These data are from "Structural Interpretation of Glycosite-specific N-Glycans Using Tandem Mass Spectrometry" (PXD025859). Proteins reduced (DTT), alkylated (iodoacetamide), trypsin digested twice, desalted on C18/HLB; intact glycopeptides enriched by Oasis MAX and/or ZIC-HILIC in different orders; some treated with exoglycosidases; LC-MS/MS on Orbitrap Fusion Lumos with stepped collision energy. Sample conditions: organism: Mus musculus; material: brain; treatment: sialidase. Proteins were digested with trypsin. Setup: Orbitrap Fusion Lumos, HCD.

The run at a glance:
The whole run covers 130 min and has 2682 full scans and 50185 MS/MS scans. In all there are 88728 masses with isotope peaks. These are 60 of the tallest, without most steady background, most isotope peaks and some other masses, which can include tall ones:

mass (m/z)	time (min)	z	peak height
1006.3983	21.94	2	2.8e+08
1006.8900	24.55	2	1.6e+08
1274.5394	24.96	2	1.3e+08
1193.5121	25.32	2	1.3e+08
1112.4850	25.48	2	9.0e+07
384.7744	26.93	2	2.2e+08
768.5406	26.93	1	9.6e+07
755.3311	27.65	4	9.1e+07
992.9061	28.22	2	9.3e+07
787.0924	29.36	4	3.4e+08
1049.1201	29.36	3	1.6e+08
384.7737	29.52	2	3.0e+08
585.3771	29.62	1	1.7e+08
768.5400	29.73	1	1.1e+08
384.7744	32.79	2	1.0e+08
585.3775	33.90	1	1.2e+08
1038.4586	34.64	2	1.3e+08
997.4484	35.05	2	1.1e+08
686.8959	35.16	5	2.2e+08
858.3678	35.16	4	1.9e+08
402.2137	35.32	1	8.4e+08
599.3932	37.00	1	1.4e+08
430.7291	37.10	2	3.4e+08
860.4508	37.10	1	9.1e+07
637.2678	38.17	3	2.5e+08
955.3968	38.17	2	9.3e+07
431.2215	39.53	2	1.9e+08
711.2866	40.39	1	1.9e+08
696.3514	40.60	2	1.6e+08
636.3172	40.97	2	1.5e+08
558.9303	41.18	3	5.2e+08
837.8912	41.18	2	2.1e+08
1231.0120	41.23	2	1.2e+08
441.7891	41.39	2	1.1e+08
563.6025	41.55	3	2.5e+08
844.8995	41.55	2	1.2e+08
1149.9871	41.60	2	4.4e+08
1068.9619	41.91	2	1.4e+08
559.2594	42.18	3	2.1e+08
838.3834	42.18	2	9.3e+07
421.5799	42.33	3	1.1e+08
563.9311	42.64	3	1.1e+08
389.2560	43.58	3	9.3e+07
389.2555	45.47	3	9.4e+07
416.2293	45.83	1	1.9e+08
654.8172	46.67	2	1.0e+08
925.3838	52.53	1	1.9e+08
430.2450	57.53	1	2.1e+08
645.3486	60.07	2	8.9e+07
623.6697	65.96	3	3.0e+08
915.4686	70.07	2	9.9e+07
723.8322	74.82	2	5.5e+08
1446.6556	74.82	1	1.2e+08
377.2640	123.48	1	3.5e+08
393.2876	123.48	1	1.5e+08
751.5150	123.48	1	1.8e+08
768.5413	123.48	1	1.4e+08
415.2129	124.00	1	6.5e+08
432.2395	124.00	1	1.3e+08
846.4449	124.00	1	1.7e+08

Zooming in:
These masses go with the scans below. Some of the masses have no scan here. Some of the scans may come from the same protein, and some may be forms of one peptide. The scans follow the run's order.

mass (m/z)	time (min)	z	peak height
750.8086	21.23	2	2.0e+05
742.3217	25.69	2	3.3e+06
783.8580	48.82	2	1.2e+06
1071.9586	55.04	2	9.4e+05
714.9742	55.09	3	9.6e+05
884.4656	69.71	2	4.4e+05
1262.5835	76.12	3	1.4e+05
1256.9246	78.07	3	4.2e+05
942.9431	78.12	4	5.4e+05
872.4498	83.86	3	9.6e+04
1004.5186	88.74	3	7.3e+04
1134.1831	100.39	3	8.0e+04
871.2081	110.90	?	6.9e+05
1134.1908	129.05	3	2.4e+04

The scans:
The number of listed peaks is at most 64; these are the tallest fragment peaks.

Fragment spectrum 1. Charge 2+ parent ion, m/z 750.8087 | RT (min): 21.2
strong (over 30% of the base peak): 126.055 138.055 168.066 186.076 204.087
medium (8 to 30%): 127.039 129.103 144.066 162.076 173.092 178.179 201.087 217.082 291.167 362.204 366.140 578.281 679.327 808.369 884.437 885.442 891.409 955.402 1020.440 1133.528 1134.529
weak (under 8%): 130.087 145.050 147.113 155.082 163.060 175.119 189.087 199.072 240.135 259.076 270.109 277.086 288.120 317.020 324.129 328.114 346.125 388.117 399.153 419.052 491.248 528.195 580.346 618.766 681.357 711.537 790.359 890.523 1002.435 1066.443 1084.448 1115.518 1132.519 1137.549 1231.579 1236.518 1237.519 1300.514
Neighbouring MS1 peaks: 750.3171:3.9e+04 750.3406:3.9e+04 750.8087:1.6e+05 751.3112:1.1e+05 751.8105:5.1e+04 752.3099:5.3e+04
Suggested sequence: AESEEM(+15.99)ETSQ(+0.98)AGSK - confident, 99%
From: Heat shock 70 kDa protein 4 (Hspa4, Q61316)
Annotation:
201.087: b2
173.092: a2
679.327: y7
808.369: y8
129.103: y1-18
955.402: y9
578.281: y6
362.204: y4
891.409: y9-64
291.167: y3
1084.448: y10
1300.514: y12
1237.519: y12-64 M+1
288.120: b3
147.113: y1
1236.518: y12-64
270.109: b3-18
346.125: internal ESE
491.248: y5
328.114: internal ESE-18
790.359: y8-18
528.195: b5-18
399.153: b4-18
1066.443: y10-18
130.087: y1-17

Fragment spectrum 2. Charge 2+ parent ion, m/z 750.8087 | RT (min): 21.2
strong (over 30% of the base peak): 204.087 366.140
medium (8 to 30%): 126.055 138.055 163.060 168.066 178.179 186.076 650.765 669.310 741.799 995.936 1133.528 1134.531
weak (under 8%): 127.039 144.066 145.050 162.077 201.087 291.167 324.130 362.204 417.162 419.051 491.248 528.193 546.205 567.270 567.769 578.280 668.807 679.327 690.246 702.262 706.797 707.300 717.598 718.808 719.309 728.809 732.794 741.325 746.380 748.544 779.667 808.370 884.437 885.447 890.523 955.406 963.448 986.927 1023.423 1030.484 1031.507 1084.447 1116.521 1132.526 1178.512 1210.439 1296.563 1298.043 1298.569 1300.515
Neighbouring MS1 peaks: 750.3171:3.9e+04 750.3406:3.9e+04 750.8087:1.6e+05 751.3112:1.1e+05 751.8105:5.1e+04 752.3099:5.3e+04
The same precursor as scan 1 and at about the same time. Shared peaks include that scan's y4, y5, y6, y7, y8, y9, y10 and y12.
Suggested sequence: AESEEM(+15.99)ETSQ(+0.98)AGSK - confident, 99%
From: Heat shock 70 kDa protein 4 (Hspa4, Q61316)
Annotation:
741.799: precursor-18^2
650.765: y12^2
1084.447: y10
528.193: b5-18
955.406: y9
1300.515: y12
679.327: y7
291.167: y3
808.370: y8
362.204: y4
719.309: precursor-64^2 M+1
1210.439: b11
578.280: y6
546.205: b5
718.808: precursor-64^2
417.162: b4
201.087: b2
491.248: y5

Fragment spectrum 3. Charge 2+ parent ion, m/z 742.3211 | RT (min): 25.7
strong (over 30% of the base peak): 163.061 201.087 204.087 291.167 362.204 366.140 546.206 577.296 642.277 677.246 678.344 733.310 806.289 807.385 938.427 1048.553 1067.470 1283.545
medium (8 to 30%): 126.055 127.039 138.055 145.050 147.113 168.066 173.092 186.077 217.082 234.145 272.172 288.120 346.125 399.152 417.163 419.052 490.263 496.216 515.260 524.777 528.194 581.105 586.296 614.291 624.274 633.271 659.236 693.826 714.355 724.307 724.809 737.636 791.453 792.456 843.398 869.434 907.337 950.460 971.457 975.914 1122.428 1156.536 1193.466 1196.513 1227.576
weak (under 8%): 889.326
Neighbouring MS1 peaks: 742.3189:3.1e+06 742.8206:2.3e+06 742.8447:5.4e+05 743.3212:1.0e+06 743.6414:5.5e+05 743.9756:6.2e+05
Relative to scan 1, the neutral mass is about 16.98 Da lighter. The peaks in common include scan 1's b2, b3, y1, y3 and y4. Moved by the same mass: scan 1's y9 to 938.427, y10 to 1067.470, y12 to 1283.545.
Suggested sequence: AESEEMETSQAGSK - confident, 99%
From: Heat shock 70 kDa protein 4 (Hspa4, Q61316)
Annotation:
807.385: y8
733.310: precursor-18^2
938.427: y9
678.344: y7
642.277: y12^2
1067.470: y10
1283.545: y12
577.296: y6
201.087: b2
546.206: b5
291.167: y3
806.289: b7
362.204: y4
677.246: b6
417.163: b4
173.092: a2
528.194: b5-18
1196.513: y11
907.337: b8
490.263: y5
399.152: b4-18
288.120: b3
1193.466: b11
346.125: internal ESE
633.271: y12-18^2
234.145: y2
217.082: internal ES
659.236: b6-18
1122.428: b10
147.113: y1
889.326: b8-18

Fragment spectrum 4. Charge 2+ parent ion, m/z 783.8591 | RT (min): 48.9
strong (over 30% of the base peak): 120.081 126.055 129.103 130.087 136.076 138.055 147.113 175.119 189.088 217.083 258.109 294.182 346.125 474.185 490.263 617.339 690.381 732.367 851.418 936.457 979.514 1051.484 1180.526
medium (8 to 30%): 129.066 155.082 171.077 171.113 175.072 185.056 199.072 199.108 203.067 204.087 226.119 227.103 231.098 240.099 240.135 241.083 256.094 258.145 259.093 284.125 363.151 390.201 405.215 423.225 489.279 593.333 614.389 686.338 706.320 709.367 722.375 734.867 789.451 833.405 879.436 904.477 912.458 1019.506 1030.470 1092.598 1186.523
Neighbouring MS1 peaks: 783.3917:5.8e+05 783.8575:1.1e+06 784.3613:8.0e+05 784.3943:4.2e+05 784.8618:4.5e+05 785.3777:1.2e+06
Suggested sequence: LGSEEDGFDGATAAAR - confident, 99%
From: Protein phosphatase 3 catalytic subunit alpha (Ppp3ca, P63328) (or a close relative)
Annotation:
617.339: y7
936.457: y10
1051.484: y11
732.367: y8
175.119: y1
120.081: imm(F)
1180.526: y12
346.125: internal SEE
879.436: y9
171.113: b2
240.135: b3-18
258.145: b3
489.279: y5

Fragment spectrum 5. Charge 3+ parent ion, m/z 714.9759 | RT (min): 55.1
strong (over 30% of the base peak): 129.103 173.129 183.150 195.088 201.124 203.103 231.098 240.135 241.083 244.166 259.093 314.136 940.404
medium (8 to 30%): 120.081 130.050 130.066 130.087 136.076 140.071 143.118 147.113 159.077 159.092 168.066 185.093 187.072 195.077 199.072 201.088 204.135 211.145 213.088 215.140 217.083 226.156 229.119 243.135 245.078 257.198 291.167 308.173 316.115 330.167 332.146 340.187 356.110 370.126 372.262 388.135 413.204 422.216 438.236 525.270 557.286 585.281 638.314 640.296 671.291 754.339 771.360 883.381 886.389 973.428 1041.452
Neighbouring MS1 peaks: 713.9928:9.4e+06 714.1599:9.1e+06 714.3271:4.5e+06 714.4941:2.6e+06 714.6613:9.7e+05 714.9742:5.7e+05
Suggested sequence: GHINYWDSETGENDSFSGK - confident, 99%
From: WD repeat-containing protein 1 (Wdr1, O88342)
Annotation:
129.103: y1-18
195.088: b2
940.404: y9
585.281: b5
159.092: imm(W)
291.167: y3
136.076: imm(Y)
754.339: y7
1041.452: y10
525.270: y5
308.173: b3
886.389: b7
147.113: y1
422.216: b4
120.081: imm(F)
204.135: y2
438.236: y4
640.296: y6
771.360: b6
883.381: y8
973.428: b8
557.286: a5
130.087: y1-17

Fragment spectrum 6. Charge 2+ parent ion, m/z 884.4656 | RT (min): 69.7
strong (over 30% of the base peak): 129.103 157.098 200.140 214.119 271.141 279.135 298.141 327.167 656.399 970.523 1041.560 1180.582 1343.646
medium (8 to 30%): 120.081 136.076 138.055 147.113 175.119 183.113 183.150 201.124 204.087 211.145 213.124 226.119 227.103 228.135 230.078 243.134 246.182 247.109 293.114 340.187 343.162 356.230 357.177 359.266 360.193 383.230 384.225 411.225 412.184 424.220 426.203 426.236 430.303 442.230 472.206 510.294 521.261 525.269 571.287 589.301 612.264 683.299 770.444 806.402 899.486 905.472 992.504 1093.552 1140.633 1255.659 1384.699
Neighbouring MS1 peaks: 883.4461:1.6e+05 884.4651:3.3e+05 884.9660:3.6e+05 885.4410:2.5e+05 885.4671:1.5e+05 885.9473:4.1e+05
Suggested sequence: GVNIEDVAAENPEAIVK - confident, 99%
From: Succinate--CoA ligase [ADP-forming] subunit beta, mitochondrial (Sucla2, Q9Z2I9)
Annotation:
271.141: b3
1041.560: y10
129.103: a2
656.399: y6
970.523: y9
298.141: internal PEA
157.098: b2
411.225: internal PEAI
1384.699: y13
770.444: y7
899.486: y8
1255.659: y12
430.303: y4
246.182: y2
147.113: y1
412.184: internal AENP
356.230: a4
384.225: b4
1140.633: y11
472.206: internal NIED
357.177: internal NIE
359.266: y3
510.294: internal PEAIV

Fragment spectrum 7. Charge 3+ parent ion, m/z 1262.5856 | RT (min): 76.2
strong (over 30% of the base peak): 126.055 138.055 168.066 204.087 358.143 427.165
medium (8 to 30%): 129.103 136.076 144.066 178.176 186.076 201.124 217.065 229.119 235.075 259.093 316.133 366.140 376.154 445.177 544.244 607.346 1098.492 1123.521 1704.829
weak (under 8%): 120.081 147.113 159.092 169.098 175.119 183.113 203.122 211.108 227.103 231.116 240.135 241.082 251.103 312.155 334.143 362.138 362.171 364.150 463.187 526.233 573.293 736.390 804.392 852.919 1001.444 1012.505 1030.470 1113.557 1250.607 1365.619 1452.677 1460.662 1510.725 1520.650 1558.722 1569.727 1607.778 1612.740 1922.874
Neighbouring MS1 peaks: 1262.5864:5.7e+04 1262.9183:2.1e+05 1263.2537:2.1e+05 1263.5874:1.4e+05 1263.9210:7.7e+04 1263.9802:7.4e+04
Suggested sequence: EVM(+15.99)SVSYASTN(+0.98)LEWLHGC(+57.02)PPPYHTFEEPTYVK - unlikely, 15%; or EVM(+15.99)SVSYASTNLEWLHGC(+57.02)PPPYHTFEEPTYVK via the M+1 peak - unlikely, 10%; or none of these - likely, 75%
From: Cytochrome c oxidase subunit 1 (Mtco1, P00397), if the peptide is right
Annotation (best match):
358.143: b3-18
1704.829: y14
607.346: y5
445.177: b4-18
201.124: a2
136.076: imm(Y)
376.154: b3
229.119: b2
129.103: y1-18
316.133: internal VM(+15.99)S-18
544.244: b5-18
1607.778: y13
1113.557: y9
1510.725: y12
1012.505: y8
1250.607: y10
159.092: imm(W)
334.143: internal VM(+15.99)S
120.081: imm(F)
852.919: y14^2
362.171: internal PTY
736.390: y6
147.113: y1
463.187: b4
1612.740: y27^2
312.155: b3-64
804.392: y13^2
211.108: b2-18

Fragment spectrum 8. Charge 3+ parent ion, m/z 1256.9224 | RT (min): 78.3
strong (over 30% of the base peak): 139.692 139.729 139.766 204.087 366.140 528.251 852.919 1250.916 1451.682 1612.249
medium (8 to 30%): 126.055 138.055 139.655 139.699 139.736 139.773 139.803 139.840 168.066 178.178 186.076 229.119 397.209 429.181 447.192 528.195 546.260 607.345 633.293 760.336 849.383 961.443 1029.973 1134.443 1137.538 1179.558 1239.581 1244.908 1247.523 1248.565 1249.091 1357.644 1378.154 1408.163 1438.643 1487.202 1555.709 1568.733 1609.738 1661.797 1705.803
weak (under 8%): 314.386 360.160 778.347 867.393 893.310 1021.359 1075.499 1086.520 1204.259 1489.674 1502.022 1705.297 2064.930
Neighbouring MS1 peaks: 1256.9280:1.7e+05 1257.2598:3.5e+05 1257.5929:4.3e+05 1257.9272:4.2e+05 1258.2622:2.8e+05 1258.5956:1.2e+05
Suggested sequence: EVMSVSYASTNLEWLHGC(+57.02)PPPYHTFEEPTYVK - probable, 90%
From: Cytochrome c oxidase subunit 1 (Mtco1, P00397)
Annotation:
1250.916: precursor-18^3
1612.249: y27^2
852.919: y14^2
528.251: b5-18
1451.682: y24^2
1487.202: y25^2
1705.803: y29^2 M+1
1568.733: y26^2
429.181: b4-18
961.443: y16^2
1029.973: y17^2
1179.558: y19^2
546.260: b5
447.192: b4
1357.644: y22^2
633.293: b6
1408.163: y23^2
229.119: b2
607.345: y5
1661.797: y28^2
849.383: b8-18
1705.297: y29^2
867.393: b8
1086.520: y18^2
360.160: b3
778.347: b7-18
2064.930: b18

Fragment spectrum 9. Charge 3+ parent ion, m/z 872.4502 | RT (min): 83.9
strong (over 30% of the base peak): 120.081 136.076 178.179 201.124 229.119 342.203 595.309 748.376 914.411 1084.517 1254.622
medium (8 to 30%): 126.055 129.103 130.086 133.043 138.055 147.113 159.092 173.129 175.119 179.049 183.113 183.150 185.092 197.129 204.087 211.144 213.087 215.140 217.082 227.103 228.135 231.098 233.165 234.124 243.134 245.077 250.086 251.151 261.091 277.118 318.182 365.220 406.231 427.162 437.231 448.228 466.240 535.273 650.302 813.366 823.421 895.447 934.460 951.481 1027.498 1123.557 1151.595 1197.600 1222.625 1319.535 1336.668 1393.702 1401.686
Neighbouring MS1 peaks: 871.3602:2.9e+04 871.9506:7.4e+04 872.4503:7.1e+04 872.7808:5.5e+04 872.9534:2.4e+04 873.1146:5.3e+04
Suggested sequence: LHGGTPANFLDVGGGATVQQ(+0.98)VTEAFK - probable, 95%
From: Succinate--CoA ligase [ADP-forming] subunit beta, mitochondrial (Sucla2, Q9Z2I9)
Annotation:
120.081: imm(F)
748.376: b8
595.309: y5
129.103: y1-18
1123.557: b11
895.447: b9
251.151: b2
951.481: y8
448.228: b9^2
466.240: b5
147.113: y1
823.421: y7
1151.595: y10
130.086: y1-17
183.113: y3^2
1222.625: b12
365.220: y3
1336.668: b14

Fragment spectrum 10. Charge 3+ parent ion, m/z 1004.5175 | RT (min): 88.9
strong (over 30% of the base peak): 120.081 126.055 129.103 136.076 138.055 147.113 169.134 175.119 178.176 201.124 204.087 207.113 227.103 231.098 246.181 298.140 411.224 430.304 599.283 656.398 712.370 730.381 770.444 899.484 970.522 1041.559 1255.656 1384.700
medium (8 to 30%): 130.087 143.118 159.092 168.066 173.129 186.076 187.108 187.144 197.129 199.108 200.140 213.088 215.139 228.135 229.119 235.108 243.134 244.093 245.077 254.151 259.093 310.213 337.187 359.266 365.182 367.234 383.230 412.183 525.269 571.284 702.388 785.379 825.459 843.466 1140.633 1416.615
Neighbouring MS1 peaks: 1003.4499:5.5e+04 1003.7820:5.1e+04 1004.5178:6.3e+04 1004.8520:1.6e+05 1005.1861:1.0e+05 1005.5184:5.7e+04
Suggested sequence: SFQ(+0.98)GPVLIGSAQ(+0.98)GGVNIEDVAAENPEAIVK - possible, 45%; or SFQ(+0.98)GPVLIGSAQGGVNIEDVAAENPEAIVK via the M+1 peak - unlikely, 30%; or SFQ(+0.98)GPVLIGSAQGGVN(+0.98)IEDVAAENPEAIVK - unlikely, 20%
From: Succinate--CoA ligase [ADP-forming] subunit beta, mitochondrial (Sucla2, Q9Z2I9)
Annotation (best match):
1041.559: y10
656.398: y6
970.522: y9
120.081: imm(F)
298.140: internal PEA
899.484: y8
147.113: y1
207.113: a2
129.103: y1-18
246.181: y2
770.444: y7
227.103: internal PE
712.370: b7-18
1255.656: y12
1384.700: y13
730.381: b7
411.224: internal PEAI
430.304: y4
169.134: internal PV-28
599.283: b6-18
228.135: internal NI
200.140: internal NI-28
843.466: b8
235.108: b2
130.087: y1-17
244.093: internal EN
245.077: internal ED
197.129: internal PV
412.183: internal AENP
254.151: internal GPV
310.213: internal PVL
215.139: internal IE-28
367.234: internal GPVL
199.108: internal PE-28
359.266: y3
1140.633: y11
825.459: b8-18
702.388: a7
243.134: internal IE

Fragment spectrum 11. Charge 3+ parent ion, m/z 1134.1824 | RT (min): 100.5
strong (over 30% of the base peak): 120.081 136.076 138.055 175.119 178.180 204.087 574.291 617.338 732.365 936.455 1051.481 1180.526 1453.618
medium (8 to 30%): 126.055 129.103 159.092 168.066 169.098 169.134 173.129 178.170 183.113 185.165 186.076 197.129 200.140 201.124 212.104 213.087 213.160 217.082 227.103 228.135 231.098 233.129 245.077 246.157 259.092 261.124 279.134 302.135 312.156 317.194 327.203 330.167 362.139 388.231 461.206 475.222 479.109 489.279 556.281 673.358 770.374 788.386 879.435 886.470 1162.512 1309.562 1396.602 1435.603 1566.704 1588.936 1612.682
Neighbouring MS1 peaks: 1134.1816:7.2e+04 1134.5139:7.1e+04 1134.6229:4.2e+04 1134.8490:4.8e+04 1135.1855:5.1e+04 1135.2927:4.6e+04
Suggested sequence: VTEMLVNVLN(+0.98)IC(+57.02)SDDELGSEEDGFDGATAAAR via the M+1 peak - possible, 55%; or VTEMLVN(+0.98)VLNIC(+57.02)SDDELGSEEDGFDGATAAAR via the M+1 peak - unlikely, 25%; or VTEMLVN(+0.98)VLN(+0.98)IC(+57.02)SDDELGSEEDGFDGATAAAR - unlikely, 5%
From: Protein phosphatase 3 catalytic subunit alpha (Ppp3ca, P63328)
Annotation (best match):
617.338: y7
936.455: y10
1453.618: y15
1051.481: y11
1180.526: y12
732.365: y8
120.081: imm(F)
175.119: y1
574.291: b5
1396.602: y14
489.279: y5
317.194: y3
388.231: y4
246.157: y2
1309.562: y13
312.156: b3-18
201.124: b2
475.222: internal TEML
879.435: y9
183.113: b2-18
1566.704: y16
1435.603: y15-18
231.098: internal TE
330.167: b3
362.139: internal TEM
1162.512: y12-18
173.129: a2
461.206: b4
556.281: b5-18
673.358: b6
770.374: b7-17
185.165: internal LV-28
259.092: internal EE
245.077: internal DE
213.087: internal TE-18
327.203: internal LVN
213.160: internal LV
886.470: b8
217.082: internal SE

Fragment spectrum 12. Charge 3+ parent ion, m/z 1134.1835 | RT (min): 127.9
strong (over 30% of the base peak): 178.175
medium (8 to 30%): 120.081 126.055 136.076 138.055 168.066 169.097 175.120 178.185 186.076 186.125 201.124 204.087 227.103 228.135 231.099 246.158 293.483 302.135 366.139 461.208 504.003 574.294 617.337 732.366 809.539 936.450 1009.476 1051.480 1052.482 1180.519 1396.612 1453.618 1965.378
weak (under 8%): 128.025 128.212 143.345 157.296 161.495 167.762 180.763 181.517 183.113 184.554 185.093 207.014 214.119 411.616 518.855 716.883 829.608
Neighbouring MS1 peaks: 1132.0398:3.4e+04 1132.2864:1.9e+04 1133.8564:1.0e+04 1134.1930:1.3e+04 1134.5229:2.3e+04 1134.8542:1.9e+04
Suggested sequence: VTEMLVN(+0.98)VLNIC(+57.02)SDDELGSEEDGFDGATAAAR via the M+1 peak - possible, 45%; or VTEMLVNVLN(+0.98)IC(+57.02)SDDELGSEEDGFDGATAAAR via the M+1 peak - unlikely, 35%; or none of these - unlikely, 20%
From: Protein phosphatase 3 catalytic subunit alpha (Ppp3ca, P63328)
Annotation (best match):
1453.618: y15
617.337: y7
732.366: y8
936.450: y10
175.120: y1
1052.482: y11 M+1
1396.612: y14
120.081: imm(F)
201.124: b2
1180.519: y12
574.294: b5
1051.480: y11
461.208: b4
246.158: y2
214.119: internal AAA
183.113: b2-18

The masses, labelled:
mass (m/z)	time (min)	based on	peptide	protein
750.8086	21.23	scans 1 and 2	AESEEM(+15.99)ETSQ(+0.98)AGSK	Hspa4
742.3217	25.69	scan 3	AESEEMETSQAGSK	Hspa4
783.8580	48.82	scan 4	LGSEEDGFDGATAAAR	Ppp3ca (or a close relative)
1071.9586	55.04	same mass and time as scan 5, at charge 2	GHINYWDSETGENDSFSGK	Wdr1
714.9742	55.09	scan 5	GHINYWDSETGENDSFSGK	Wdr1
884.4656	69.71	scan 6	GVNIEDVAAENPEAIVK	Sucla2
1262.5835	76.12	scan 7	EVM(+15.99)SVSYASTN(+0.98)LEWLHGC(+57.02)PPPYHTFEEPTYVK (only a guess)	Mtco1, if the peptide is right
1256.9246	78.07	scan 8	EVMSVSYASTNLEWLHGC(+57.02)PPPYHTFEEPTYVK	Mtco1
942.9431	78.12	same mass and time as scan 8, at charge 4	EVMSVSYASTNLEWLHGC(+57.02)PPPYHTFEEPTYVK	Mtco1
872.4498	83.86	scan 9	LHGGTPANFLDVGGGATVQQ(+0.98)VTEAFK	Sucla2
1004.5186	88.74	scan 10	SFQ(+0.98)GPVLIGSAQ(+0.98)GGVNIEDVAAENPEAIVK (modification uncertain)	Sucla2
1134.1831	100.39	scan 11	VTEMLVNVLN(+0.98)IC(+57.02)SDDELGSEEDGFDGATAAAR via the M+1 peak (uncertain)	Ppp3ca
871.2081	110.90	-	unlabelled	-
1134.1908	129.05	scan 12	VTEMLVN(+0.98)VLNIC(+57.02)SDDELGSEEDGFDGATAAAR via the M+1 peak (uncertain)	Ppp3ca

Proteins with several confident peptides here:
- Scans 4, 11 and 12: 2 peptides of Protein phosphatase 3 catalytic subunit alpha (Ppp3ca, P63328). These scans cover residues 361-392 of its 521 residues. 1 of the peptides could also come from a close relative.
- Scans 6, 9 and 10: 3 peptides of Succinate--CoA ligase [ADP-forming] subunit beta, mitochondrial (Sucla2, Q9Z2I9). These scans cover residues 176-205 and 337-362 of its 463 residues.